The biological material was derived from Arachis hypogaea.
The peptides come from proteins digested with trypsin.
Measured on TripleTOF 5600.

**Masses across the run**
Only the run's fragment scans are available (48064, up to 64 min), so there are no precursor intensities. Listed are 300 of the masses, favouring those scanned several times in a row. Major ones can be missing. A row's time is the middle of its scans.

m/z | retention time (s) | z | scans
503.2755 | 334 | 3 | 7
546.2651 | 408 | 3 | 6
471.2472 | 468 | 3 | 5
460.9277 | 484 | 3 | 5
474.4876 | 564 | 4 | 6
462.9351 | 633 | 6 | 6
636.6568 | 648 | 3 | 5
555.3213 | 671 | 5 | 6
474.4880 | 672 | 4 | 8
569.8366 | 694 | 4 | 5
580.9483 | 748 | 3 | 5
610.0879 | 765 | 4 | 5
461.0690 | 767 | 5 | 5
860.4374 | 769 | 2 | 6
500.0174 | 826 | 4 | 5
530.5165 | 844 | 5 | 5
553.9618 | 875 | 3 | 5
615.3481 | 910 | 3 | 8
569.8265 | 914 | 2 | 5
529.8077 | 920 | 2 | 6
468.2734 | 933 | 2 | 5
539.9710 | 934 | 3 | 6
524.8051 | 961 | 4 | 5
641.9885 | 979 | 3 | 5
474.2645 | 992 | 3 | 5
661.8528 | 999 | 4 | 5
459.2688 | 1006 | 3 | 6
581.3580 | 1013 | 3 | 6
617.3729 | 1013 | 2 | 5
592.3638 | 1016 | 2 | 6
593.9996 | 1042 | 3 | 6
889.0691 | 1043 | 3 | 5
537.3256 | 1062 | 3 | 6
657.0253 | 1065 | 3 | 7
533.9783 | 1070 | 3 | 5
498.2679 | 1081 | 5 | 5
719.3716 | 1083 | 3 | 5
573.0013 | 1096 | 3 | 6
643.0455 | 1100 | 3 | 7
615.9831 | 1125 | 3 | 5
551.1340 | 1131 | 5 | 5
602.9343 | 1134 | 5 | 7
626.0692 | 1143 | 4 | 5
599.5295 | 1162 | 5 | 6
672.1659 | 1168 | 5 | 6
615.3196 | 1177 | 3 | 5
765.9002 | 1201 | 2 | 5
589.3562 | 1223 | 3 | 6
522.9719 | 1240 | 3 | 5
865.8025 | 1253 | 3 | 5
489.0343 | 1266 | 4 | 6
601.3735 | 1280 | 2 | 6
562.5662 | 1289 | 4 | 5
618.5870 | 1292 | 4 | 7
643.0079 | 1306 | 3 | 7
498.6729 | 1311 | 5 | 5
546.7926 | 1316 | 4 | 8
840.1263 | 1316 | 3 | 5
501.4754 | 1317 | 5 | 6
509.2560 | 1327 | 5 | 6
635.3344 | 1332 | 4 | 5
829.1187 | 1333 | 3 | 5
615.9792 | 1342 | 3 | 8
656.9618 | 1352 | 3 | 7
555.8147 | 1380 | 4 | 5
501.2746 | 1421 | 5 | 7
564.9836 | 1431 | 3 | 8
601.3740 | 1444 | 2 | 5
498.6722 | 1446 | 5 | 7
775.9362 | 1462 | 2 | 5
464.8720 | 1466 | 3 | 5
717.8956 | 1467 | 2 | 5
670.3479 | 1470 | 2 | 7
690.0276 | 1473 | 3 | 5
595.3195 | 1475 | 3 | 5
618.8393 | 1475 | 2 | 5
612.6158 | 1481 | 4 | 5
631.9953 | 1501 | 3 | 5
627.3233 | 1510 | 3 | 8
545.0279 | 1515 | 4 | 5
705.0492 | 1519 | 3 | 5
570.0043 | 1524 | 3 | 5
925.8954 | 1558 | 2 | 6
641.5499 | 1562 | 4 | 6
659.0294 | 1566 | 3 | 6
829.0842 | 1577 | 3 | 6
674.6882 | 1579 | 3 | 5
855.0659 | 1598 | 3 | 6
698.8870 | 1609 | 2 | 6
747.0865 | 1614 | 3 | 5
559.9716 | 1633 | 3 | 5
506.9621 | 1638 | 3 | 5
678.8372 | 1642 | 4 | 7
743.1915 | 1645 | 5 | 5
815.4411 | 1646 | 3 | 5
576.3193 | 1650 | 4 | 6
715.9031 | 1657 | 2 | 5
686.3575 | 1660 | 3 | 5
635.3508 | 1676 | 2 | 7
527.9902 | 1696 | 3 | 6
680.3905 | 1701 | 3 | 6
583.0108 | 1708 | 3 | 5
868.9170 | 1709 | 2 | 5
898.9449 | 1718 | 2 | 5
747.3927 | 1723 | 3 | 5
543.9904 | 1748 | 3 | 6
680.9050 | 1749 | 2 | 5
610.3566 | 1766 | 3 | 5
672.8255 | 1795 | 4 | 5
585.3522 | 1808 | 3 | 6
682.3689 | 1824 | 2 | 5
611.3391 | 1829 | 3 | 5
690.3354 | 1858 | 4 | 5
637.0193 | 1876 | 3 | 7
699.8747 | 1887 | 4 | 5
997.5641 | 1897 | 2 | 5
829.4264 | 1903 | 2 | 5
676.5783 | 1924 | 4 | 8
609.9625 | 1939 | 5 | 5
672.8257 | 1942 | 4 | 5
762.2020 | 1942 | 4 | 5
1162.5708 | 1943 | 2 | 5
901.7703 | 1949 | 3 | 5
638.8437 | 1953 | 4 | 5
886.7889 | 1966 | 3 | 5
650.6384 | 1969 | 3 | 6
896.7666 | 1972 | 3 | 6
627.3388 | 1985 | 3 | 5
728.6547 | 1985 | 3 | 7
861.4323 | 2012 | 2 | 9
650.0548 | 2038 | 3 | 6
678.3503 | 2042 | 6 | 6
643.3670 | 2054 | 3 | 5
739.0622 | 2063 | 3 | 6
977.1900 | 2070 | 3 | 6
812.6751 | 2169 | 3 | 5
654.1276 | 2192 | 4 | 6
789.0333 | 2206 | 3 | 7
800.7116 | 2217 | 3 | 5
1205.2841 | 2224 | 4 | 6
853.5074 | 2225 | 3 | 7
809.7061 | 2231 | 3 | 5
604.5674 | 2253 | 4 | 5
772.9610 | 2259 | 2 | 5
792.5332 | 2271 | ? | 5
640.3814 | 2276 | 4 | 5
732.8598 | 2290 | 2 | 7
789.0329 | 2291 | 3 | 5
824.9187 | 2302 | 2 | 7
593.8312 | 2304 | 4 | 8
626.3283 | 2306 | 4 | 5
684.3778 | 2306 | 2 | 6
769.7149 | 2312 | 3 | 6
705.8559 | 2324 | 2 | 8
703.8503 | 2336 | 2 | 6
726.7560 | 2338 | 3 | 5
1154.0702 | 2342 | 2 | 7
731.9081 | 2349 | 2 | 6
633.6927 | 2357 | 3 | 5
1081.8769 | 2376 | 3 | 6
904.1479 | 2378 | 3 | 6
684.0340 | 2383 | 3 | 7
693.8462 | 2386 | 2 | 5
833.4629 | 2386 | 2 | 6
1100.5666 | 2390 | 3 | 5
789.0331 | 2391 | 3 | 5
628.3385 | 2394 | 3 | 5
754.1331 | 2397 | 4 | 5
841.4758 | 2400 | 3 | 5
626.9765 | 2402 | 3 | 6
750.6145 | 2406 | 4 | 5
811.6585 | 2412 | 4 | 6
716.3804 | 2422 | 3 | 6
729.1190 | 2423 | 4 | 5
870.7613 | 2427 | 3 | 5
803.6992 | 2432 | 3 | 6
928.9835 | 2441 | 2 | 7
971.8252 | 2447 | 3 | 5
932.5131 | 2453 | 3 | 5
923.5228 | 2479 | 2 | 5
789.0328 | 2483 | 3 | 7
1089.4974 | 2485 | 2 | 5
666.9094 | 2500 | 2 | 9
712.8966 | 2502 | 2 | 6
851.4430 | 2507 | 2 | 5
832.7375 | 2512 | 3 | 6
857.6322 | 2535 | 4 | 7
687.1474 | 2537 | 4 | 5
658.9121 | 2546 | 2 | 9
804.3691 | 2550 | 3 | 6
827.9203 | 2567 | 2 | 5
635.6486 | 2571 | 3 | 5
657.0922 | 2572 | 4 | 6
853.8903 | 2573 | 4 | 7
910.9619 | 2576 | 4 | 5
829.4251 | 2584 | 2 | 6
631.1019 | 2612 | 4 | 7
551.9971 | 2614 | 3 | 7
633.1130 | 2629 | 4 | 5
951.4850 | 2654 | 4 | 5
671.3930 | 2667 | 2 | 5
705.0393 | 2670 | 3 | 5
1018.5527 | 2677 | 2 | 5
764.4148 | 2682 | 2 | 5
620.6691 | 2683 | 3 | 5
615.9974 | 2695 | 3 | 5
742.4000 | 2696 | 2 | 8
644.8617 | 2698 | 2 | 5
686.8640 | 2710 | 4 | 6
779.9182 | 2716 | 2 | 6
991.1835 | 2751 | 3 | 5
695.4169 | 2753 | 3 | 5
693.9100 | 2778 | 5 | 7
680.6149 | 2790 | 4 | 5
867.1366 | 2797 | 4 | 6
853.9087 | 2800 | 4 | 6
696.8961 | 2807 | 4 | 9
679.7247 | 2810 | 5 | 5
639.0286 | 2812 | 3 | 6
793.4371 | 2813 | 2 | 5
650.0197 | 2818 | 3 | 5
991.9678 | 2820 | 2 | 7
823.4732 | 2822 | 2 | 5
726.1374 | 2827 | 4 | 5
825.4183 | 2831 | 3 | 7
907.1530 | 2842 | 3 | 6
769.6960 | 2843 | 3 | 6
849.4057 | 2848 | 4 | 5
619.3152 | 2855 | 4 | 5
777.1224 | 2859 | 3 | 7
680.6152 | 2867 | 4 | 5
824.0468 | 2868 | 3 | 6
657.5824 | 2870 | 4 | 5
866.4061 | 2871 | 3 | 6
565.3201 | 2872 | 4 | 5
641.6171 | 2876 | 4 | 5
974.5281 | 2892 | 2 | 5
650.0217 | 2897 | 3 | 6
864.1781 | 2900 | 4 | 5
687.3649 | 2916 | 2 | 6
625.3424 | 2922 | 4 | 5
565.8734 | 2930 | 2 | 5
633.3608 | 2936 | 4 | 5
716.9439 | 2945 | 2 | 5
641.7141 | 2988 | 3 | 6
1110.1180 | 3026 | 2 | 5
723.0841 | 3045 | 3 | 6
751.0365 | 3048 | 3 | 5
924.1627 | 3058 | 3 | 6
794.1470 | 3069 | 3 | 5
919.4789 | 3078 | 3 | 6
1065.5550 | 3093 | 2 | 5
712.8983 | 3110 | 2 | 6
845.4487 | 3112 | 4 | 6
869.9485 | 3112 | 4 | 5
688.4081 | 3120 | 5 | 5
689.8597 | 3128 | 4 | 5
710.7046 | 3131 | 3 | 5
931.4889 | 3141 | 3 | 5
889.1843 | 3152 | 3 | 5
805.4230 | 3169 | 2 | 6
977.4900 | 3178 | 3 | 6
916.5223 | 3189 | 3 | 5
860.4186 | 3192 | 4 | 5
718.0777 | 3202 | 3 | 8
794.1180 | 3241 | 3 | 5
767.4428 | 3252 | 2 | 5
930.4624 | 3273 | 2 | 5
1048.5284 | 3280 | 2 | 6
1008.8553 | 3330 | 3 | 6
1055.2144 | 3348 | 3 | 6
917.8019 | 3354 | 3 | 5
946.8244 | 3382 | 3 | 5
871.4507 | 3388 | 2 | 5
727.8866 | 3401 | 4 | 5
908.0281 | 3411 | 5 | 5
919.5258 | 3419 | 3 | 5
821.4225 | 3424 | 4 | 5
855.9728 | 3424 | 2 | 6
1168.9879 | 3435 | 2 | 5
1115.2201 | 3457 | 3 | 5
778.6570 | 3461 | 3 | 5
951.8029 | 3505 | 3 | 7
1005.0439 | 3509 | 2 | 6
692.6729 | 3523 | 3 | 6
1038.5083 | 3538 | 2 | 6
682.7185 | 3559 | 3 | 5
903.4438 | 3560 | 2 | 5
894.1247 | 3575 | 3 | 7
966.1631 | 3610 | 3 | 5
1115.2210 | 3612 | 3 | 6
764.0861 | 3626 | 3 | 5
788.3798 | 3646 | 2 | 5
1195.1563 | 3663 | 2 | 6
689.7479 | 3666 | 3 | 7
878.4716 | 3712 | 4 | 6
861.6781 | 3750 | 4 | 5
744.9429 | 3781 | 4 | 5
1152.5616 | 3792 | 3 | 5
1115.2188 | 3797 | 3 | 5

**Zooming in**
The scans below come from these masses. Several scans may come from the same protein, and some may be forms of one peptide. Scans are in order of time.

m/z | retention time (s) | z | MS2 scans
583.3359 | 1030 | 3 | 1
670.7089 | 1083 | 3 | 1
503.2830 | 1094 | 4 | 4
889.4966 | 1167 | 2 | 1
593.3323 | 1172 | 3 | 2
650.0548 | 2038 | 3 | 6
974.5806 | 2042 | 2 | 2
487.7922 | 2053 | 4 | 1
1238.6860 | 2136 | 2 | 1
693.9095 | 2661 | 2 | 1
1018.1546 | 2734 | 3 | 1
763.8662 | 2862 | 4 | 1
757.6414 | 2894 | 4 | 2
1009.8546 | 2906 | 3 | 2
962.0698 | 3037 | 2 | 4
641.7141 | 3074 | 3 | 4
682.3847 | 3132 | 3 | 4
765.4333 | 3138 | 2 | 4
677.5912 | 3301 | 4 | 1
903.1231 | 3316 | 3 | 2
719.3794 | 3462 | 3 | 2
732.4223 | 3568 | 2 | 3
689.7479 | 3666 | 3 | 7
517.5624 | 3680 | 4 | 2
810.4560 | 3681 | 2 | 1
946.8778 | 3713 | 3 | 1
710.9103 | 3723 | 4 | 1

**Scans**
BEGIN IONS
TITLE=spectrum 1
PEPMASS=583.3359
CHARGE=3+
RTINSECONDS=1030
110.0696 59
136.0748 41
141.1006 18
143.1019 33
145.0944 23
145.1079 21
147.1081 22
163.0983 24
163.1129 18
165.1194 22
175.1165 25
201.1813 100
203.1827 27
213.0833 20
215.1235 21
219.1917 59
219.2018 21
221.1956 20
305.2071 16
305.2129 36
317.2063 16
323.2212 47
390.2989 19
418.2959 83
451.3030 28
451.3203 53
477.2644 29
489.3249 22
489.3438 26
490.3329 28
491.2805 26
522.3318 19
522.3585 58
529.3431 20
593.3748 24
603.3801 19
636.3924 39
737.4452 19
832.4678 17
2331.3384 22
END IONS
Annotation: 305.2129 (tag ion), 390.2989 (a1), 418.2959 (b1), 451.3203 (y1), 489.3249 (b2), 522.3585 (y2), 636.3924 (b3), 737.4452 (b4)
Possible peptides:
  [iTRAQ8plex]-IAFTTSETAAK[iTRAQ8plex], fair
Protein: 4-coumarate--CoA ligase-like (Ahy_A08g041244, A0A445C247), if the peptide is right

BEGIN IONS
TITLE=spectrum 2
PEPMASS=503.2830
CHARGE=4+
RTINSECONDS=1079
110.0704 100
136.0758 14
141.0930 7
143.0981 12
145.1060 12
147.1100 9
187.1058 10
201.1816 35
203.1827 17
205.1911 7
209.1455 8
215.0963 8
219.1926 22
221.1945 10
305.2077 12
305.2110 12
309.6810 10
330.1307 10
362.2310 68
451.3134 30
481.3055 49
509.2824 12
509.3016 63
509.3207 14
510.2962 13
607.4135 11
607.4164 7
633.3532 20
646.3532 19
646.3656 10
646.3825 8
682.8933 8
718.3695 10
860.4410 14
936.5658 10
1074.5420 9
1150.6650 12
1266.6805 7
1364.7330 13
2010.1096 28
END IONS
Annotation: 110.0704 (H immonium), 305.2110 (tag ion), 362.2310 (b1), 451.3134 (y1), 481.3055 (a2), 509.3016 (b2), 607.4164 (y2), 633.3532 (y8++), 646.3656 (b3), 682.8933 (y9++), 860.4410 (b5), 936.5658 (y5), 1074.5420 (b7), 1150.6650 (y7), 1364.7330 (y9), 2010.1096 (precursor)
Possible peptides:
  [iTRAQ8plex]-GFHVDVDLTDRK[iTRAQ8plex], firm
Protein: a variant or close relative of threonine--tRNA ligase (Ahy_A05g025339, A0A445D857)

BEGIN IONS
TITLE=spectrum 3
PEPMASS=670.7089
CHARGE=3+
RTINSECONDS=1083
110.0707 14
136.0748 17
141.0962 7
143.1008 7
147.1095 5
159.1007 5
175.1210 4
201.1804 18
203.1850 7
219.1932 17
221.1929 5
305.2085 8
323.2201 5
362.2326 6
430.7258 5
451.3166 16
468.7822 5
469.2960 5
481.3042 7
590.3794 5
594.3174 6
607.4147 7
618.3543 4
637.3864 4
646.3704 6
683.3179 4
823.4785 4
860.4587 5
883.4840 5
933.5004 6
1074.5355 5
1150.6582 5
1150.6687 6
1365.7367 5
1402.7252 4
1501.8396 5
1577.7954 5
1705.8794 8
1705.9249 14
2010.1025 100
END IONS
Same neutral mass as scan 2, at another charge and at about the same time. Recurring here: scan 2's b1, b3, b5, b7, y1, y2 and y7.
Annotation: 110.0707 (H immonium), 362.2326 (b1), 430.7258 (b5++), 451.3166 (y1), 481.3042 (a2), 594.3174 (b8++), 607.4147 (y2), 618.3543 (a3), 646.3704 (b3), 823.4785 (y4), 860.4587 (b5), 1074.5355 (b7), 1150.6687 (y7), 1501.8396 (y10), 2010.1025 (precursor)
Possible peptides:
  [iTRAQ8plex]-GFHVDVDLTDRK[iTRAQ8plex], firm
Protein: a variant or close relative of threonine--tRNA ligase (Ahy_A05g025339, A0A445D857)

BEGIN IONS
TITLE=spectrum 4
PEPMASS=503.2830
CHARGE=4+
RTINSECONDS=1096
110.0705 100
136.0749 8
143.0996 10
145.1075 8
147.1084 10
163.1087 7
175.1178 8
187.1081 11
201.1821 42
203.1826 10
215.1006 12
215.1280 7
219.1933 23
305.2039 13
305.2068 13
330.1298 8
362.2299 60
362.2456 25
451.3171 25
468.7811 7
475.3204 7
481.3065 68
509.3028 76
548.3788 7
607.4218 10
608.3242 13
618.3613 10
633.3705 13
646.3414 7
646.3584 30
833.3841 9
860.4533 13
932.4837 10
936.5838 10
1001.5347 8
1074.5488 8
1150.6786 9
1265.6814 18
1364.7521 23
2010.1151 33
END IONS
The same precursor as scan 2 and at about the same time. The peaks in common include scan 2's b3, b5, b7, y1, y2, y5, y7 and y9.
Annotation: 110.0705 (H immonium), 187.1081 (internal VD-CO), 215.1006 (internal VD), 330.1298 (internal DVD), 362.2299 (b1), 451.3171 (y1), 481.3065 (a2), 509.3028 (b2), 607.4218 (y2), 618.3613 (a3), 646.3584 (b3), 860.4533 (b5), 936.5838 (y5), 1074.5488 (b7), 1150.6786 (y7), 1265.6814 (y8), 1364.7521 (y9), 2010.1151 (precursor)
Possible peptides:
  [iTRAQ8plex]-GFHVDVDLTDRK[iTRAQ8plex], firm
Protein: a variant or close relative of threonine--tRNA ligase (Ahy_A05g025339, A0A445D857)

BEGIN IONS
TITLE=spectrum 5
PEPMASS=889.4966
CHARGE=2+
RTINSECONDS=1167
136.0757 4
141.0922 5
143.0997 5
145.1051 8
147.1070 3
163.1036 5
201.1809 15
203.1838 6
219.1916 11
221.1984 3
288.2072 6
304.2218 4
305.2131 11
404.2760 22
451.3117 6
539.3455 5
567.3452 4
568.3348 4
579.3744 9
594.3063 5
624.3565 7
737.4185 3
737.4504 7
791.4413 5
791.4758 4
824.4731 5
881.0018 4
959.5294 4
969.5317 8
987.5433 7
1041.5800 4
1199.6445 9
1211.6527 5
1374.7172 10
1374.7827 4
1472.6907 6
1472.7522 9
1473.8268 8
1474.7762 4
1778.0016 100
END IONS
Annotation: 136.0757 (Y immonium), 305.2131 (tag ion), 404.2760 (b1), 451.3117 (y1), 539.3455 (a2), 567.3452 (b2), 579.3744 (y2), 624.3565 (b3), 737.4504 (b4), 791.4413 (y4), 824.4731 (b5), 881.0018 (precursor-NH3++), 969.5317 (b6-H2O), 987.5433 (b6), 1199.6445 (b8), 1211.6527 (y8), 1374.7172 (y9)
Possible peptides:
  [iTRAQ8plex]-VYGISYPDQK[iTRAQ8plex], firm
Protein: threonine--tRNA ligase (Ahy_A05g025339, A0A445D857)

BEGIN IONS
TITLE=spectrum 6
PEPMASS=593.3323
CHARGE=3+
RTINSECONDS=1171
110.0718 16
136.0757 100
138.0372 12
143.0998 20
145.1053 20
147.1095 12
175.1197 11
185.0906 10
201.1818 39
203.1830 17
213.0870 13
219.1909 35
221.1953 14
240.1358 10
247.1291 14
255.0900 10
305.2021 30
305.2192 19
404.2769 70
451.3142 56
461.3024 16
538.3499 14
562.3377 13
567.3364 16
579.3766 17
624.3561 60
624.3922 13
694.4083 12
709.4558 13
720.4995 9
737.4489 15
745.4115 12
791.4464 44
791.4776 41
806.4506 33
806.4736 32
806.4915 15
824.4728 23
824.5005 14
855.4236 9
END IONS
The same neutral mass as scan 5, at another charge and at about the same time. The peaks in common include that scan's b1, b2, b3, b4, b5, y1, y2 and y4.
Annotation: 136.0757 (Y immonium), 185.0906 (internal PD-CO), 213.0870 (internal PD), 404.2769 (b1), 451.3142 (y1), 562.3377 (y2-NH3), 567.3364 (b2), 579.3766 (y2), 624.3561 (b3), 694.4083 (y3), 737.4489 (b4), 791.4464 (y4), 806.4736 (b5-H2O), 824.4728 (b5)
Possible peptides:
  [iTRAQ8plex]-VYGISYPDQK[iTRAQ8plex], firm
Protein: threonine--tRNA ligase (Ahy_A05g025339, A0A445D857)

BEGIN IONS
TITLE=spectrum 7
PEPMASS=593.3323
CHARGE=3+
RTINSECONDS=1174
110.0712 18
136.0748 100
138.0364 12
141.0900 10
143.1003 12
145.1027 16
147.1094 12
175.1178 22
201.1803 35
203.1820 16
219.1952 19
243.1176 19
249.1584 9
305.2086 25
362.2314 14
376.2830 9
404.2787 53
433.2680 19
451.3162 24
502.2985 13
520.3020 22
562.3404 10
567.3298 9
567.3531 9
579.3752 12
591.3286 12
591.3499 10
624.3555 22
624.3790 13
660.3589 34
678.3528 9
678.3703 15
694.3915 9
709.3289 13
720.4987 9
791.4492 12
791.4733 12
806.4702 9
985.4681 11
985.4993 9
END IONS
Same precursor as scan 6 and at about the same time. The peaks in common include scan 6's b1, b3, y1, y2, y3 and y4.
Annotation: 136.0748 (Y immonium), 305.2086 (tag ion), 376.2830 (a1), 404.2787 (b1), 451.3162 (y1), 562.3404 (y2-NH3), 567.3531 (b2), 579.3752 (y2), 624.3555 (b3), 694.3915 (y3), 791.4492 (y4), 806.4702 (b5-H2O)
Possible peptides:
  [iTRAQ8plex]-VYGISYPDQK[iTRAQ8plex], firm
Protein: threonine--tRNA ligase (Ahy_A05g025339, A0A445D857)

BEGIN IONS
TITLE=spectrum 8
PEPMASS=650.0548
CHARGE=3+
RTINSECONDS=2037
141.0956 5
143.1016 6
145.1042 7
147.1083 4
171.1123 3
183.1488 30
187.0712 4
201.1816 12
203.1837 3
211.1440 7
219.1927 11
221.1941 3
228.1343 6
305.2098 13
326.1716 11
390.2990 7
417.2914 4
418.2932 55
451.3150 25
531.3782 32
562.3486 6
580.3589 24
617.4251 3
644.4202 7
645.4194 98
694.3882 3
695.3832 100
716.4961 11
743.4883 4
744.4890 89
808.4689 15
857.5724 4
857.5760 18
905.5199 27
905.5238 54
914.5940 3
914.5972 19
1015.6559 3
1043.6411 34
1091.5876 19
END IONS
Annotation: 171.1123 (internal IG), 183.1488 (internal PI-CO), 187.0712 (internal GE), 211.1440 (internal PI), 228.1343 (internal IN), 305.2098 (tag ion), 326.1716 (internal PID), 390.2990 (a1), 418.2932 (b1), 451.3150 (y1), 531.3782 (b2), 562.3486 (y2-H2O), 580.3589 (y2), 617.4251 (a3), 645.4194 (b3), 695.3832 (y3), 716.4961 (a4), 744.4890 (b4), 808.4689 (y4), 857.5760 (b5), 905.5238 (y5), 914.5972 (b6), 1043.6411 (b7), 1091.5876 (y7)
Possible peptides:
  [iTRAQ8plex]-IINVIGEPIDEK[iTRAQ8plex], firm
Protein: ATP synthase subunit beta (Ahy_A09g042123, A0A444XW77)

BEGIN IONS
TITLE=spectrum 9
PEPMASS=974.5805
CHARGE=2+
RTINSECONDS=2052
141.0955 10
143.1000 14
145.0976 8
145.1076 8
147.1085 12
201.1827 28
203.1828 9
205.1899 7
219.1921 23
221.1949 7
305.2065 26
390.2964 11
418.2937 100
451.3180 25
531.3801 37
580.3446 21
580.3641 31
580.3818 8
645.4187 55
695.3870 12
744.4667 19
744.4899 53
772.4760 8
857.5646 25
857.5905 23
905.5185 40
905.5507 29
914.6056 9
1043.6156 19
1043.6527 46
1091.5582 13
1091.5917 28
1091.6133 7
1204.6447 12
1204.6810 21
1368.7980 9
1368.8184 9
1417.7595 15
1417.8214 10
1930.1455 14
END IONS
The same neutral mass as scan 8, at another charge and at about the same time. The peaks in common include scan 8's b5, b6, b7, y1, y2, y3, y5 and y7.
Annotation: 390.2964 (a1), 418.2937 (b1), 451.3180 (y1), 531.3801 (b2), 580.3641 (y2), 645.4187 (b3), 695.3870 (y3), 744.4899 (b4), 857.5646 (b5), 905.5185 (y5), 914.6056 (b6), 1043.6527 (b7), 1091.5917 (y7), 1204.6810 (y8), 1368.7980 (b10), 1417.7595 (y10)
Possible peptides:
  [iTRAQ8plex]-IINVIGEPIDEK[iTRAQ8plex], firm
Protein: ATP synthase subunit beta (Ahy_A09g042123, A0A444XW77)

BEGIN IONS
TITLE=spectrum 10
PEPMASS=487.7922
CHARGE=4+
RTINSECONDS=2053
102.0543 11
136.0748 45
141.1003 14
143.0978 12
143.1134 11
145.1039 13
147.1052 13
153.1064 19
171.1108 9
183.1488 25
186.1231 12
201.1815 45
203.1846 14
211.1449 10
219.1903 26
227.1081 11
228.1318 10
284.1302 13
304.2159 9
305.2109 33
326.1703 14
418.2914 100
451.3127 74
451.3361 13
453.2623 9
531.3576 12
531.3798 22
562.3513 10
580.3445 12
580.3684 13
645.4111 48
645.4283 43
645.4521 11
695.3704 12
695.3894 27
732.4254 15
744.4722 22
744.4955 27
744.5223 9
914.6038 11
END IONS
The same neutral mass as scan 8, at another charge and at about the same time. The peaks in common include that scan's b1, b2, b3, b4, b6, y1, y2 and y3.
Annotation: 102.0543 (E immonium), 305.2109 (tag ion), 326.1703 (internal PID), 418.2914 (b1), 451.3127 (y1), 453.2623 (y5++), 531.3798 (b2), 562.3513 (y2-H2O), 580.3684 (y2), 645.4283 (b3), 695.3894 (y3), 744.4955 (b4), 914.6038 (b6)
Possible peptides:
  [iTRAQ8plex]-IINVIGEPIDEK[iTRAQ8plex], firm
Protein: ATP synthase subunit beta (Ahy_A09g042123, A0A444XW77)

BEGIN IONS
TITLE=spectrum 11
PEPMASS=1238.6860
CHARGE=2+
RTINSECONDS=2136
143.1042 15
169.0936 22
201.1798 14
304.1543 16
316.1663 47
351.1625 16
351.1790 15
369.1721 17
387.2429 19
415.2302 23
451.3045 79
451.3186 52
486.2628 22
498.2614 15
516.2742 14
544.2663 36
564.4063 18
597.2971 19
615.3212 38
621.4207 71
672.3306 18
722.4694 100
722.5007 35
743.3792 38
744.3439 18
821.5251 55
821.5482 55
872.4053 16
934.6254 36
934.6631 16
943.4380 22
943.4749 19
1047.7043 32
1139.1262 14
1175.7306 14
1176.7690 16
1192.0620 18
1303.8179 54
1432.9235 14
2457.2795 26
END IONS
Annotation: 316.1663 (internal PAF), 351.1625 (b4-H2O), 369.1721 (b4), 415.2302 (internal PAFV), 451.3186 (y1), 564.4063 (y2), 597.2971 (b6-H2O), 615.3212 (b6), 621.4207 (y3), 672.3306 (internal PAFVEQ), 722.4694 (y4), 744.3439 (b7), 821.5482 (y5), 872.4053 (b8), 934.6254 (y6), 943.4380 (b9), 1047.7043 (y7), 1303.8179 (y9)
Possible peptides:
  EAPAFVEQATEQQILVTGIK[iTRAQ8plex], firm
Protein: ATP synthase subunit beta (Ahy_A09g042123, A0A444XW77)

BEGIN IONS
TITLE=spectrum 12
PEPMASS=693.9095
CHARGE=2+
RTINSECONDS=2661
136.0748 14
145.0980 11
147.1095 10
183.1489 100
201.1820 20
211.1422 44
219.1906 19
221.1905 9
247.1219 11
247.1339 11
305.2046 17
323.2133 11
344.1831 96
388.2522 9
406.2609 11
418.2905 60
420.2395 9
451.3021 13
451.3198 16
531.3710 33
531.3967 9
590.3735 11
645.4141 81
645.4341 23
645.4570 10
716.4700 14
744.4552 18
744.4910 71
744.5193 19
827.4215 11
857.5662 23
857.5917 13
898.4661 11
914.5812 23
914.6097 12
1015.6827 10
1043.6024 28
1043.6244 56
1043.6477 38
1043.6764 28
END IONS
Against scan 10, this peptide measures about 561.34 Da lighter. Shared peaks include scan 10's b1, b2, b3, b4 and b6.
Annotation: 183.1489 (internal PI-CO), 211.1422 (internal PI), 344.1831 (y3), 418.2905 (b1), 531.3710 (b2), 645.4141 (b3), 744.4910 (b4), 857.5662 (b5), 914.6097 (b6), 1043.6477 (b7)
Possible peptides:
  [iTRAQ8plex]-IINVIGEPID, firm
Protein: ATP synthase subunit beta (Ahy_A09g042123, A0A444XW77)

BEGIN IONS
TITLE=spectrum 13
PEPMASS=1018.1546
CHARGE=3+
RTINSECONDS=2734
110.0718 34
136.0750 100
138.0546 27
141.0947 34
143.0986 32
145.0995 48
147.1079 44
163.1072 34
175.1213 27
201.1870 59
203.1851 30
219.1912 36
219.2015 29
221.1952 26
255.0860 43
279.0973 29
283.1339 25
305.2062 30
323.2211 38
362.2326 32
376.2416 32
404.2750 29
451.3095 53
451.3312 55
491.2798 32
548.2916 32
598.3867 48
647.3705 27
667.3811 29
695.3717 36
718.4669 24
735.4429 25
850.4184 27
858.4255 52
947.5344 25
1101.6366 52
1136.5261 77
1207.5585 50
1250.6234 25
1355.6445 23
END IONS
Annotation: 110.0718 (H immonium), 136.0750 (Y immonium), 362.2326 (b1), 451.3095 (y1), 491.2798 (b2), 548.2916 (b3), 598.3867 (y2), 695.3717 (b4), 735.4429 (y3), 858.4255 (b5), 1136.5261 (b7), 1207.5585 (b8), 1250.6234 (y8)
Possible peptides:
  [iTRAQ8plex]-GEGFYYDAFYGDLGLN[Deamidated]DDHFK[iTRAQ8plex], tentative
  [iTRAQ8plex]-GEGFYYDAFYGDLGLNDDHFK[iTRAQ8plex] via the M+1 peak, speculative
Protein: threonine--tRNA ligase (Ahy_A05g025339, A0A445D857)

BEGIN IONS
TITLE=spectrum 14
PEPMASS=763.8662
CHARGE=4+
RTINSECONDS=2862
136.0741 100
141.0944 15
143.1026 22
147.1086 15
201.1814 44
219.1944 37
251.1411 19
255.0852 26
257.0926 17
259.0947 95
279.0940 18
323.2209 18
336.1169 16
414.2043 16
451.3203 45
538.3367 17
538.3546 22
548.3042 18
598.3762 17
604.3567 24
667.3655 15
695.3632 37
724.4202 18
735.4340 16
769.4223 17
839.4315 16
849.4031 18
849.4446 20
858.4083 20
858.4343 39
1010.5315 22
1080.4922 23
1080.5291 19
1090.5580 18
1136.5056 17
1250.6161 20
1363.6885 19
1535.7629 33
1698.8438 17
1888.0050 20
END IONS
Annotation: 136.0741 (Y immonium), 336.1169 (internal YGD), 451.3203 (y1), 548.3042 (b3), 598.3762 (y2), 695.3632 (b4), 735.4340 (y3), 858.4343 (b5), 1080.5291 (y6), 1136.5056 (b7), 1250.6161 (y8), 1535.7629 (y11), 1698.8438 (y12)
Possible peptides:
  [iTRAQ8plex]-GEGFYYDAFYGDLGLN[Deamidated]DDHFK[iTRAQ8plex], good
Protein: threonine--tRNA ligase (Ahy_A05g025339, A0A445D857)

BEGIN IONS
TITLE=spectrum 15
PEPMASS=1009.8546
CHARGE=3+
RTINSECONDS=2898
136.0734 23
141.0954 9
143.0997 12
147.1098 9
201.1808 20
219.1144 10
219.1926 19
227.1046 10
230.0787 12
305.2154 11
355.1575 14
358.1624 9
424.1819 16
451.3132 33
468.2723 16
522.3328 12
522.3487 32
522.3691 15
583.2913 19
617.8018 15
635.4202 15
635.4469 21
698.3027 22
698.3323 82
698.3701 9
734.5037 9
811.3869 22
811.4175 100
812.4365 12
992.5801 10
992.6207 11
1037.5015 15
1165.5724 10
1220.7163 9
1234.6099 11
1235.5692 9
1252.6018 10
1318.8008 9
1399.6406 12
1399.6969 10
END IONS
Annotation: 136.0734 (Y immonium), 355.1575 (internal PEQ), 451.3132 (y1), 468.2723 (b1), 522.3487 (y2), 583.2913 (b2), 635.4469 (y3), 698.3323 (b3), 734.5037 (y4), 811.4175 (b4), 992.5801 (y6), 1037.5015 (b6), 1165.5724 (b7), 1234.6099 (b8-H2O), 1235.5692 (b8-NH3), 1252.6018 (b8), 1318.8008 (y10), 1399.6406 (b9)
Possible peptides:
  [iTRAQ8plex]-YDDLPEQSFYM[Oxidation]VGGIEEVIAK[iTRAQ8plex], firm
Protein: ATP synthase subunit beta (Ahy_A09g042123, A0A444XW77)

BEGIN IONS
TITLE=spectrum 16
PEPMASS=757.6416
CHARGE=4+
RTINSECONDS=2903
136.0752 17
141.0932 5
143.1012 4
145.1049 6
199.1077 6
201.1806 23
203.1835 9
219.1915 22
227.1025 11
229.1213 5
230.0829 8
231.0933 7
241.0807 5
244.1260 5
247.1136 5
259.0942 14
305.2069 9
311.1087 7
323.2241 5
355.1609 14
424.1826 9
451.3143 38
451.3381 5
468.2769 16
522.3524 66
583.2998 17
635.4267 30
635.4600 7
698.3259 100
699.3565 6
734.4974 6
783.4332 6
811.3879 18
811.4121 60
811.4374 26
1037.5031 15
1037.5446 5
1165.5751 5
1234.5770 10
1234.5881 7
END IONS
Same neutral mass as scan 15, at another charge and at about the same time. The peaks in common include scan 15's b2, b3, b4, b6, b7, y1, y2 and y4.
Annotation: 136.0752 (Y immonium), 199.1077 (internal PE-CO), 227.1025 (internal PE), 355.1609 (internal PEQ), 451.3143 (y1), 468.2769 (b1), 522.3524 (y2), 583.2998 (b2), 635.4267 (y3), 698.3259 (b3), 734.4974 (y4), 811.4121 (b4), 1037.5031 (b6), 1165.5751 (b7), 1234.5881 (b8-H2O)
Possible peptides:
  [iTRAQ8plex]-YDDLPEQSFYM[Oxidation]VGGIEEVIAK[iTRAQ8plex], firm
Protein: ATP synthase subunit beta (Ahy_A09g042123, A0A444XW77)

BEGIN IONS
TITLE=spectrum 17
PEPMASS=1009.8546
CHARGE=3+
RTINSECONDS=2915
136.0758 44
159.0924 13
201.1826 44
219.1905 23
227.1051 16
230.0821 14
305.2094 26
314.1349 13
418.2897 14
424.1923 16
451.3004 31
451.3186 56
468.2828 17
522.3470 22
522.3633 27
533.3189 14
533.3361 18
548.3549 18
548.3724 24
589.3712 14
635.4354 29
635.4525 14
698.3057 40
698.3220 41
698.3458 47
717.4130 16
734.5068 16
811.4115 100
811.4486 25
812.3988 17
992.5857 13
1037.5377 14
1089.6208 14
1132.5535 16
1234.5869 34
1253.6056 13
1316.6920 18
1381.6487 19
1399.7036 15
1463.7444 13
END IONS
Same precursor as scan 15 and at about the same time. Shared peaks include scan 15's b1, b3, b4, y1, y3, y4 and y6.
Annotation: 136.0758 (Y immonium), 305.2094 (tag ion), 451.3186 (y1), 468.2828 (b1), 522.3633 (y2), 635.4354 (y3), 698.3220 (b3), 734.5068 (y4), 811.4115 (b4), 992.5857 (y6), 1234.5869 (b8-H2O), 1381.6487 (b9-H2O)
Possible peptides:
  [iTRAQ8plex]-YDDLPEQSFYM[Oxidation]VGGIEEVIAK[iTRAQ8plex], good
Protein: ATP synthase subunit beta (Ahy_A09g042123, A0A444XW77)

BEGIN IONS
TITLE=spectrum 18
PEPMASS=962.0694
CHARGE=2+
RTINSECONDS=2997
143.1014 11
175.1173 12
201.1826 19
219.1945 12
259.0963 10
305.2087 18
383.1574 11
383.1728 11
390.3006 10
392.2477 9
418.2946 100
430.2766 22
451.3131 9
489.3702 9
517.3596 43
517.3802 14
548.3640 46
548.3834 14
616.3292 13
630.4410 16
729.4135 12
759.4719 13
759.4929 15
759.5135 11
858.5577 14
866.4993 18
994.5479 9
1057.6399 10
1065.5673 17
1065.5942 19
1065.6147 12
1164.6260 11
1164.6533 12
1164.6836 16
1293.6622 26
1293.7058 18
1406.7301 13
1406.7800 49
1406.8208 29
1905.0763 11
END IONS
Annotation: 175.1173 (y1), 305.2087 (tag ion), 390.3006 (a1), 418.2946 (b1), 430.2766 (y4), 489.3702 (a2), 517.3596 (b2), 616.3292 (y6), 630.4410 (b3), 729.4135 (y7), 759.4929 (b4), 858.5577 (b5), 866.4993 (y8), 994.5479 (y9), 1057.6399 (b7), 1065.5673 (y10), 1164.6533 (y11), 1293.7058 (y12), 1406.7800 (y13)
Possible peptides:
  [iTRAQ8plex]-LVLEVAQHLGEGVVR, firm
Protein: ATP synthase subunit beta (Ahy_A09g042123, A0A444XW77)

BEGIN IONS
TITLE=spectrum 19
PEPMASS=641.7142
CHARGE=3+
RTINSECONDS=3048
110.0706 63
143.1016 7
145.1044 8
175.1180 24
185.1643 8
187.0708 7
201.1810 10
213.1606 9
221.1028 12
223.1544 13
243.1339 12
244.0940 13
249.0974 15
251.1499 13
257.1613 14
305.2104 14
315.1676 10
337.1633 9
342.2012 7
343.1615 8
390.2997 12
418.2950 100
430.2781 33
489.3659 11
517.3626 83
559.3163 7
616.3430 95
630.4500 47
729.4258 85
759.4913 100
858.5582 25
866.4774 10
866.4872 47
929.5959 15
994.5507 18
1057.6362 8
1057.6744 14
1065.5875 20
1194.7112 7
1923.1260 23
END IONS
The same neutral mass as scan 18, at another charge. The peaks in common include that scan's b5, y1, y4, y6, y7, y8, y9 and y10.
Annotation: 110.0706 (H immonium), 175.1180 (y1), 185.1643 (internal VL-CO), 187.0708 (internal GE), 213.1606 (internal VL), 223.1544 (internal HL-CO), 243.1339 (internal LE), 244.0940 (internal GEG), 251.1499 (internal HL), 257.1613 (y2-NH3), 305.2104 (tag ion), 337.1633 (internal AQH), 342.2012 (internal VLE), 343.1615 (internal GEGV), 390.2997 (a1), 418.2950 (b1), 430.2781 (y4), 489.3659 (a2), 517.3626 (b2), 559.3163 (y5), 616.3430 (y6), 630.4500 (b3), 729.4258 (y7), 759.4913 (b4), 858.5582 (b5), 866.4872 (y8), 929.5959 (b6), 994.5507 (y9), 1057.6744 (b7), 1065.5875 (y10), 1194.7112 (b8), 1923.1260 (precursor)
Possible peptides:
  [iTRAQ8plex]-LVLEVAQHLGEGVVR, firm
Protein: ATP synthase subunit beta (Ahy_A09g042123, A0A444XW77)

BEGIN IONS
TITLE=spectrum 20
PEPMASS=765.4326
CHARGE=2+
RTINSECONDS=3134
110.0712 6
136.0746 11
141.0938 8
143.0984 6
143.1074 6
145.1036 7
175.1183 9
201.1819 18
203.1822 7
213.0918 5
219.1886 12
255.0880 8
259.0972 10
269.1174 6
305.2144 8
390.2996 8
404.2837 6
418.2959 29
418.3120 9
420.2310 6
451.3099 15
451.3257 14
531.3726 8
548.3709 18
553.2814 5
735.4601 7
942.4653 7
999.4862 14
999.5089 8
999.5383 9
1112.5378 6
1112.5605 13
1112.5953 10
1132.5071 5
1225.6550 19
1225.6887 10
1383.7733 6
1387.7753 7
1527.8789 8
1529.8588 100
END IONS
Annotation: 136.0746 (Y immonium), 175.1183 (y1), 305.2144 (tag ion), 390.2996 (a1), 418.2959 (b1), 531.3726 (b2), 553.2814 (y4), 735.4601 (b4), 942.4653 (y7), 999.4862 (y8), 1112.5605 (y9), 1529.8588 (precursor)
Possible peptides:
  [iTRAQ8plex]-LIGFIESQYR, firm
Protein: threonine--tRNA ligase (Ahy_A05g025339, A0A445D857)

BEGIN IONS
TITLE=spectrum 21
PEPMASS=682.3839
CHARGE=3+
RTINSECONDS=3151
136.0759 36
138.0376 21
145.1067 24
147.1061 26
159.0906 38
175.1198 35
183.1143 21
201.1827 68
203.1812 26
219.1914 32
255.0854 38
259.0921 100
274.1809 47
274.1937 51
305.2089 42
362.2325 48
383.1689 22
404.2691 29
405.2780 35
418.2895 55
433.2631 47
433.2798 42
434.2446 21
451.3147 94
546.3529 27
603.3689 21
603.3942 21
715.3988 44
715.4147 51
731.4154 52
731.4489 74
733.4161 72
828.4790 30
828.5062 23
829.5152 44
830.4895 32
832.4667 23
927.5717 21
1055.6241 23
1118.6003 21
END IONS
Annotation: 175.1198 (y1), 362.2325 (b1), 405.2780 (a2), 433.2631 (b2), 546.3529 (b3), 603.3689 (b4), 715.4147 (y7), 731.4489 (b5), 828.5062 (y8), 830.4895 (b6), 927.5717 (y9), 1055.6241 (y10), 1118.6003 (b8)
Possible peptides:
  [iTRAQ8plex]-GAIGQVC[Carbamidomethyl]QVIGAVVDVR, firm
Protein: ATP synthase subunit beta (Ahy_A09g042123, A0A444XW77)

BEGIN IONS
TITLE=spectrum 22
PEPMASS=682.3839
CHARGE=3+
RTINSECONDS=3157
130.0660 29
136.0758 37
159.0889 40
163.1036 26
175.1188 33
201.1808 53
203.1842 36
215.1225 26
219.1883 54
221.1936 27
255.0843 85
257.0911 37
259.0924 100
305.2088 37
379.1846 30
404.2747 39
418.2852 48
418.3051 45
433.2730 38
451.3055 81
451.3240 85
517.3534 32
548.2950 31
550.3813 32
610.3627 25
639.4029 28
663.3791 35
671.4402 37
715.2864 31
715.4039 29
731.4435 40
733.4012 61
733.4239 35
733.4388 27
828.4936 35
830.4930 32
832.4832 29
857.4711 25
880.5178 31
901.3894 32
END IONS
Same precursor as scan 21 and at about the same time. The peaks in common include scan 21's b2, b5, b6, y1, y7 and y8.
Annotation: 175.1188 (y1), 433.2730 (b2), 715.4039 (y7), 731.4435 (b5), 828.4936 (y8), 830.4930 (b6)
Possible peptides:
  [iTRAQ8plex]-GAIGQVC[Carbamidomethyl]QVIGAVVDVR, good
Protein: ATP synthase subunit beta (Ahy_A09g042123, A0A444XW77)

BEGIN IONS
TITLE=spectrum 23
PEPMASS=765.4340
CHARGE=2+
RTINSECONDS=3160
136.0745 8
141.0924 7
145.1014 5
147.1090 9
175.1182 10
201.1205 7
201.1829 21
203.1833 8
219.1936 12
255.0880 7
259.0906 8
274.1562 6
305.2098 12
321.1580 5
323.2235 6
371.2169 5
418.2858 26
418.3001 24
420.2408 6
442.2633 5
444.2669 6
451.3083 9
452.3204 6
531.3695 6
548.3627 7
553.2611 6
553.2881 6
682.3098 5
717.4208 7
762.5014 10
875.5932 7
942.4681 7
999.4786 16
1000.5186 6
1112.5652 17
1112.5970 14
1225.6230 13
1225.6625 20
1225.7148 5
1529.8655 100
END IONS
The same precursor as scan 20 and at about the same time. Shared peaks include that scan's b1, b2, y1, y7, y8 and y9.
Annotation: 136.0745 (Y immonium), 175.1182 (y1), 305.2098 (tag ion), 321.1580 (y2-NH3), 418.3001 (b1), 531.3695 (b2), 553.2611 (y4), 682.3098 (y5), 942.4681 (y7), 999.4786 (y8), 1112.5652 (y9)
Possible peptides:
  [iTRAQ8plex]-LIGFIESQYR, firm
Protein: threonine--tRNA ligase (Ahy_A05g025339, A0A445D857)

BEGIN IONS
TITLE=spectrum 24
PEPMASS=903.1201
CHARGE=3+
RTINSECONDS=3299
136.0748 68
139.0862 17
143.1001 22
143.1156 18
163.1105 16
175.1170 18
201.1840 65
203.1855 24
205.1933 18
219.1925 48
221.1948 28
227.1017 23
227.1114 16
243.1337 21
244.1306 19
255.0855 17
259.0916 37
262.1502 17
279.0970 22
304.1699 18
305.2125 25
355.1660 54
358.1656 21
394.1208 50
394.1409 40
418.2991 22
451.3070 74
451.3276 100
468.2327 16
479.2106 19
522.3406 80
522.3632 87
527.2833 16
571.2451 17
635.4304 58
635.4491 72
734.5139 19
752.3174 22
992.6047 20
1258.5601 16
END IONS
Compared with scan 16, the neutral mass is about 320.20 Da lighter. Recurring here: scan 16's y2, y3 and y4.
Annotation: 136.0748 (Y immonium), 279.0970 (b2), 305.2125 (tag ion), 394.1208 (b3), 522.3632 (y2), 635.4304 (y3), 734.5139 (y4), 992.6047 (y6)
Possible peptides:
  YDDLPEQSFYMVGGIEEVIAK[iTRAQ8plex], good
Protein: ATP synthase subunit beta (Ahy_A09g042123, A0A444XW77)

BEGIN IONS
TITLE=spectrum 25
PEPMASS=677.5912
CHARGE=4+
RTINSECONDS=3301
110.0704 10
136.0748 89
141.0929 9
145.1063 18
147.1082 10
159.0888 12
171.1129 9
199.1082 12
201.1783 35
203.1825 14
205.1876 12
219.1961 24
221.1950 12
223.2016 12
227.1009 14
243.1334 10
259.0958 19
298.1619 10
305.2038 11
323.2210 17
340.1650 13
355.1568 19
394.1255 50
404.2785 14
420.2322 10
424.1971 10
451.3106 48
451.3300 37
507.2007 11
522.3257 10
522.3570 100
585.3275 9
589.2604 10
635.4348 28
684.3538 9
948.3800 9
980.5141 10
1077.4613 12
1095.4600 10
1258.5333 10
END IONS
The same neutral mass as scan 24, at another charge and at about the same time. Shared peaks include scan 24's b3, y2 and y3.
Annotation: 136.0748 (Y immonium), 171.1129 (internal GI), 199.1082 (internal PE-CO), 227.1009 (internal PE), 243.1334 (internal IE), 355.1568 (internal PEQ), 394.1255 (b3), 451.3106 (y1), 507.2007 (b4), 522.3570 (y2), 589.2604 (internal PEQSF), 635.4348 (y3), 948.3800 (b8), 1077.4613 (b9-H2O), 1095.4600 (b9), 1258.5333 (b10)
Possible peptides:
  YDDLPEQSFYMVGGIEEVIAK[iTRAQ8plex], good
Protein: ATP synthase subunit beta (Ahy_A09g042123, A0A444XW77)

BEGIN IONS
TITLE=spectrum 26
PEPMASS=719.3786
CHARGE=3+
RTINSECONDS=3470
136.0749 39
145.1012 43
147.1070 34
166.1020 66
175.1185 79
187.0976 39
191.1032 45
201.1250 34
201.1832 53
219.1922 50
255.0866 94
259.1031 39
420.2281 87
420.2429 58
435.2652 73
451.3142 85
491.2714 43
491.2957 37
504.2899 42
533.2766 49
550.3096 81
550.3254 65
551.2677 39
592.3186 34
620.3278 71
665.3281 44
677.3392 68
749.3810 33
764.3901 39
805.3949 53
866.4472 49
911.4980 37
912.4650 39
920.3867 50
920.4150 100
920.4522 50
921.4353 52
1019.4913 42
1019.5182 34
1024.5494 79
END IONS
Annotation: 175.1185 (y1), 420.2429 (b1), 435.2652 (y3), 491.2714 (b2), 533.2766 (y4-NH3), 592.3186 (a3), 620.3278 (b3), 665.3281 (y5), 677.3392 (b4), 764.3901 (y6), 805.3949 (b5), 920.4150 (b6), 1019.4913 (b7), 1024.5494 (y8)
Possible peptides:
  [iTRAQ8plex]-DAEGQDVLLFVDN[Deamidated]IFR, firm
Protein: ATP synthase subunit beta (Ahy_A09g042123, A0A444XW77)

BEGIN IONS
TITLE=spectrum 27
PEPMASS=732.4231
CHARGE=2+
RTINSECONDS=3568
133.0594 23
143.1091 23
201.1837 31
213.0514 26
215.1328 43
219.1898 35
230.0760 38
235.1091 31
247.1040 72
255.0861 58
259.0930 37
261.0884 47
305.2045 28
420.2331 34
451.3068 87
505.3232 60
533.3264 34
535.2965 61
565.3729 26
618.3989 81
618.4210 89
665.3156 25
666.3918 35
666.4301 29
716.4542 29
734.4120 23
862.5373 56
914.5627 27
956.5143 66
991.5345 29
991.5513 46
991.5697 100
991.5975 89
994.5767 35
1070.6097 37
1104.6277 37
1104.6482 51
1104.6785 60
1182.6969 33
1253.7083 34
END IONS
Annotation: 133.0594 (y1), 230.0760 (y2-NH3), 247.1040 (y2), 505.3232 (b2), 618.4210 (b3), 862.5373 (b5), 991.5697 (b6), 1104.6785 (b7)
Possible peptides:
  [iTRAQ8plex]-TVLIMELINN, firm
Protein: ATP synthase subunit beta (Ahy_A09g042123, A0A444XW77)

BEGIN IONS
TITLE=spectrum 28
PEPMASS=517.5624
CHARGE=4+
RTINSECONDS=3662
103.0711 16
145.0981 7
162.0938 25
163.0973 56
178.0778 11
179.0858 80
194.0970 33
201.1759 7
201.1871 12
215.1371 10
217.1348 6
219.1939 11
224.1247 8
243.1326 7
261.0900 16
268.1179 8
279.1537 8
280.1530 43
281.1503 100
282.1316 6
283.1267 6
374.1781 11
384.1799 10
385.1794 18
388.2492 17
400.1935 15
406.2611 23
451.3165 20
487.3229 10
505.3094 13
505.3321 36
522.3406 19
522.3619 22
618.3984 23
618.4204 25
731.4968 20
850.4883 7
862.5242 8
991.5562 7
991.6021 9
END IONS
Against scan 27, the neutral mass is about 603.39 Da heavier. Shared peaks include that scan's b2, b3 and b5. Moved by the same mass: that scan's y2 to 850.4883 (y5 here).
Annotation: 406.2611 (b1), 451.3165 (y1), 487.3229 (b2-H2O), 505.3321 (b2), 522.3619 (y2), 618.4204 (b3), 731.4968 (b4), 850.4883 (y5), 862.5242 (b5)
Possible peptides:
  [iTRAQ8plex]-TVLIMELIN[Deamidated]NVAK[iTRAQ8plex], tentative
  [iTRAQ8plex]-TVLIMELINN[Deamidated]VAK[iTRAQ8plex], tentative
Protein: ATP synthase subunit beta (Ahy_A09g042123, A0A444XW77)

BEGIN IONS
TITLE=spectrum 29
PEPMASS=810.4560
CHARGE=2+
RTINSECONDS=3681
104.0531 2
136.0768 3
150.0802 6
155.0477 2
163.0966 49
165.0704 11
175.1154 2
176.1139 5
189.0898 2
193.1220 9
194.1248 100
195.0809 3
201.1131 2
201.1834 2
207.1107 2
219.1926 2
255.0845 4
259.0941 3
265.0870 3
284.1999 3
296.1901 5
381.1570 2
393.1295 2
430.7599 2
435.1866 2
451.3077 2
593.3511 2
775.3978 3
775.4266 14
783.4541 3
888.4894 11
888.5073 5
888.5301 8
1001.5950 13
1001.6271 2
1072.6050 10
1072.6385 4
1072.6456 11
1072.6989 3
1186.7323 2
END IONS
Annotation: 104.0531 (M immonium), 265.0870 (y2), 435.1866 (y4), 775.4266 (b4), 888.5073 (b5), 1001.5950 (b6), 1072.6385 (b7)
Possible peptides:
  [iTRAQ8plex]-NLQDIIAILGMD, fair
Protein: ATP synthase subunit beta (Ahy_A09g042123, A0A444XW77), if the peptide is right

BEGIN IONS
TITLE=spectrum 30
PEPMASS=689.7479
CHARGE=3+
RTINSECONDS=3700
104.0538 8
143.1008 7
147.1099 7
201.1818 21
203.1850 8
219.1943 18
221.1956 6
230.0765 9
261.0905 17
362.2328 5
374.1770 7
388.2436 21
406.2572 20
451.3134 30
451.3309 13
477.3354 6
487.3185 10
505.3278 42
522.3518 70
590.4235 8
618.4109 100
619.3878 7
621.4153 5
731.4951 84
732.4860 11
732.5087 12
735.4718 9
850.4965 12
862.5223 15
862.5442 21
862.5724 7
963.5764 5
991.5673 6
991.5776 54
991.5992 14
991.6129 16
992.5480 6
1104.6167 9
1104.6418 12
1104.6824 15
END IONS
Compared with scan 27, the neutral mass is about 603.39 Da heavier. Shared peaks include scan 27's b2, b3, b5, b6 and b7. Moved by the same mass: scan 27's y2 to 850.4965 (y5 here).
Annotation: 104.0538 (M immonium), 230.0765 (internal N[Deamidated]N), 261.0905 (internal ME), 406.2572 (b1), 451.3134 (y1), 477.3354 (a2), 487.3185 (b2-H2O), 505.3278 (b2), 522.3518 (y2), 590.4235 (a3), 618.4109 (b3), 621.4153 (y3), 731.4951 (b4), 735.4718 (y4), 850.4965 (y5), 862.5442 (b5), 963.5764 (y6), 991.5776 (b6), 1104.6824 (b7)
Possible peptides:
  [iTRAQ8plex]-TVLIMELIN[Deamidated]NVAK[iTRAQ8plex], good
  [iTRAQ8plex]-TVLIMELINN[Deamidated]VAK[iTRAQ8plex], speculative
Protein: ATP synthase subunit beta (Ahy_A09g042123, A0A444XW77)

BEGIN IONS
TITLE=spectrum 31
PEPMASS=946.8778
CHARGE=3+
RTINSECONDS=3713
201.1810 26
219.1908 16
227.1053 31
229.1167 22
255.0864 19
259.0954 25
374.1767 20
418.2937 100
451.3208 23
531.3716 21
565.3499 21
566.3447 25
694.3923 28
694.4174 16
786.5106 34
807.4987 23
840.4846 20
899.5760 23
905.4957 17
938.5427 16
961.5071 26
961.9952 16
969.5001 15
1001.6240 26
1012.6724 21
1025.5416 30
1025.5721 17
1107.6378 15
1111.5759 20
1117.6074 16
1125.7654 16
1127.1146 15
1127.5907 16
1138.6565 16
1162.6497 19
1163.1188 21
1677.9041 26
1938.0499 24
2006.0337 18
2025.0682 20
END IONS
Annotation: 227.1053 (internal PE), 374.1767 (internal PEF), 418.2937 (b1), 451.3208 (y1), 565.3499 (y2), 694.3923 (y3), 786.5106 (b5), 807.4987 (y4), 899.5760 (b6), 938.5427 (y5), 961.5071 (y14-H2O++), 961.9952 (y14-NH3++), 1012.6724 (b7), 1025.5721 (y6), 1125.7654 (b8), 1138.6565 (y7), 1162.6497 (y18++)
Possible peptides:
  [iTRAQ8plex]-LPLGTILLDSPEFLSMLENK[iTRAQ8plex], firm
Protein: 4-coumarate--CoA ligase-like (Ahy_A08g041244, A0A445C247)

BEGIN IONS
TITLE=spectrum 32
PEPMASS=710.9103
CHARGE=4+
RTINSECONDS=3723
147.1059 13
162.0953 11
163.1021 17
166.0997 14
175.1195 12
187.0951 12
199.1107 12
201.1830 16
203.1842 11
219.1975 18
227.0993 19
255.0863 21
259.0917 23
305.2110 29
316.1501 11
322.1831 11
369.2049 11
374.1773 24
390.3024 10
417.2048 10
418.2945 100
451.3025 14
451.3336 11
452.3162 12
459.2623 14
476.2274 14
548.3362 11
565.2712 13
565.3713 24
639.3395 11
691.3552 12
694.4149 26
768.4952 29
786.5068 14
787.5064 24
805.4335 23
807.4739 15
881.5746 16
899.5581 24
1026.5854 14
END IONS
Annotation: 316.1501 (internal LDS), 374.1773 (internal MLE), 390.3024 (a1), 418.2945 (b1), 548.3362 (y2-NH3), 565.3713 (y2), 694.4149 (y3), 768.4952 (b5-H2O), 786.5068 (b5), 787.5064 (b5 isotope), 807.4739 (y4), 881.5746 (b6-H2O)
Possible peptides:
  [iTRAQ8plex]-LPLGTILLDSPEFLSMLENK[iTRAQ8plex] via the M+2 peak, good
Protein: 4-coumarate--CoA ligase-like (Ahy_A08g041244, A0A445C247)

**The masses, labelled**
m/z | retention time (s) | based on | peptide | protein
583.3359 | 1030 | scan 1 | [iTRAQ8plex]-IAFTTSETAAK[iTRAQ8plex] (uncertain) | 4-coumarate--CoA ligase-like (A0A445C247), if the peptide is right
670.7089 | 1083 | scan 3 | [iTRAQ8plex]-GFHVDVDLTDRK[iTRAQ8plex] | a variant or close relative of threonine--tRNA ligase (A0A445D857)
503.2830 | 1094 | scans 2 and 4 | [iTRAQ8plex]-GFHVDVDLTDRK[iTRAQ8plex] | a variant or close relative of threonine--tRNA ligase (A0A445D857)
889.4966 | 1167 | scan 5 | [iTRAQ8plex]-VYGISYPDQK[iTRAQ8plex] | threonine--tRNA ligase (A0A445D857)
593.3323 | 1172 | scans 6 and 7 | [iTRAQ8plex]-VYGISYPDQK[iTRAQ8plex] | threonine--tRNA ligase (A0A445D857)
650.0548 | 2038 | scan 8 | [iTRAQ8plex]-IINVIGEPIDEK[iTRAQ8plex] | ATP synthase subunit beta (A0A444XW77)
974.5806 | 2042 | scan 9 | [iTRAQ8plex]-IINVIGEPIDEK[iTRAQ8plex] | ATP synthase subunit beta (A0A444XW77)
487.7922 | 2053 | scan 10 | [iTRAQ8plex]-IINVIGEPIDEK[iTRAQ8plex] | ATP synthase subunit beta (A0A444XW77)
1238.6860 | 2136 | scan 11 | EAPAFVEQATEQQILVTGIK[iTRAQ8plex] | ATP synthase subunit beta (A0A444XW77)
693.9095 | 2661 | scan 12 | [iTRAQ8plex]-IINVIGEPID | ATP synthase subunit beta (A0A444XW77)
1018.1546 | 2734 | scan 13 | [iTRAQ8plex]-GEGFYYDAFYGDLGLN[Deamidated]DDHFK[iTRAQ8plex] (uncertain) | threonine--tRNA ligase (A0A445D857)
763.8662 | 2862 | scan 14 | [iTRAQ8plex]-GEGFYYDAFYGDLGLN[Deamidated]DDHFK[iTRAQ8plex] | threonine--tRNA ligase (A0A445D857)
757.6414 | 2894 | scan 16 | [iTRAQ8plex]-YDDLPEQSFYM[Oxidation]VGGIEEVIAK[iTRAQ8plex] | ATP synthase subunit beta (A0A444XW77)
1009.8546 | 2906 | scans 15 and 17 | [iTRAQ8plex]-YDDLPEQSFYM[Oxidation]VGGIEEVIAK[iTRAQ8plex] | ATP synthase subunit beta (A0A444XW77)
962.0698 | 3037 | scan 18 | [iTRAQ8plex]-LVLEVAQHLGEGVVR | ATP synthase subunit beta (A0A444XW77)
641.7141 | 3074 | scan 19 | [iTRAQ8plex]-LVLEVAQHLGEGVVR | ATP synthase subunit beta (A0A444XW77)
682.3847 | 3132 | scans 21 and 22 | [iTRAQ8plex]-GAIGQVC[Carbamidomethyl]QVIGAVVDVR | ATP synthase subunit beta (A0A444XW77)
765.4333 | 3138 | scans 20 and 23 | [iTRAQ8plex]-LIGFIESQYR | threonine--tRNA ligase (A0A445D857)
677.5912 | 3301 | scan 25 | YDDLPEQSFYMVGGIEEVIAK[iTRAQ8plex] | ATP synthase subunit beta (A0A444XW77)
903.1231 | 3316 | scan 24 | YDDLPEQSFYMVGGIEEVIAK[iTRAQ8plex] | ATP synthase subunit beta (A0A444XW77)
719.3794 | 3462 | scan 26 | [iTRAQ8plex]-DAEGQDVLLFVDN[Deamidated]IFR | ATP synthase subunit beta (A0A444XW77)
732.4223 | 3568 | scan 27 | [iTRAQ8plex]-TVLIMELINN | ATP synthase subunit beta (A0A444XW77)
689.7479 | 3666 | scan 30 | [iTRAQ8plex]-TVLIMELIN[Deamidated]NVAK[iTRAQ8plex] (site uncertain) | ATP synthase subunit beta (A0A444XW77)
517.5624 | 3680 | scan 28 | [iTRAQ8plex]-TVLIMELIN[Deamidated]NVAK[iTRAQ8plex] (site uncertain) | ATP synthase subunit beta (A0A444XW77)
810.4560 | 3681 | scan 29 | [iTRAQ8plex]-NLQDIIAILGMD (uncertain) | ATP synthase subunit beta (A0A444XW77), if the peptide is right
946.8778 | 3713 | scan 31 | [iTRAQ8plex]-LPLGTILLDSPEFLSMLENK[iTRAQ8plex] | 4-coumarate--CoA ligase-like (A0A445C247)
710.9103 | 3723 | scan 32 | [iTRAQ8plex]-LPLGTILLDSPEFLSMLENK[iTRAQ8plex] via the M+2 peak | 4-coumarate--CoA ligase-like (A0A445C247)

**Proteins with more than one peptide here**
- Scans 2, 3, 4, 5, 6, 7, 13, 14, 20 and 23: 4 peptides of threonine--tRNA ligase (Ahy_A05g025339, A0A445D857) or of its close relatives.
- Scans 8, 9, 10, 11, 12, 15, 16, 17, 18, 19, 21, 22, 24, 25, 26, 27, 28 and 30: 9 peptides of ATP synthase subunit beta (Ahy_A09g042123, A0A444XW77). These scans cover residues 87-103, 124-138, 173-184, 198-217, 242-254, 326-341 and 530-550 of its 560 residues. Scan 29 may belong here too.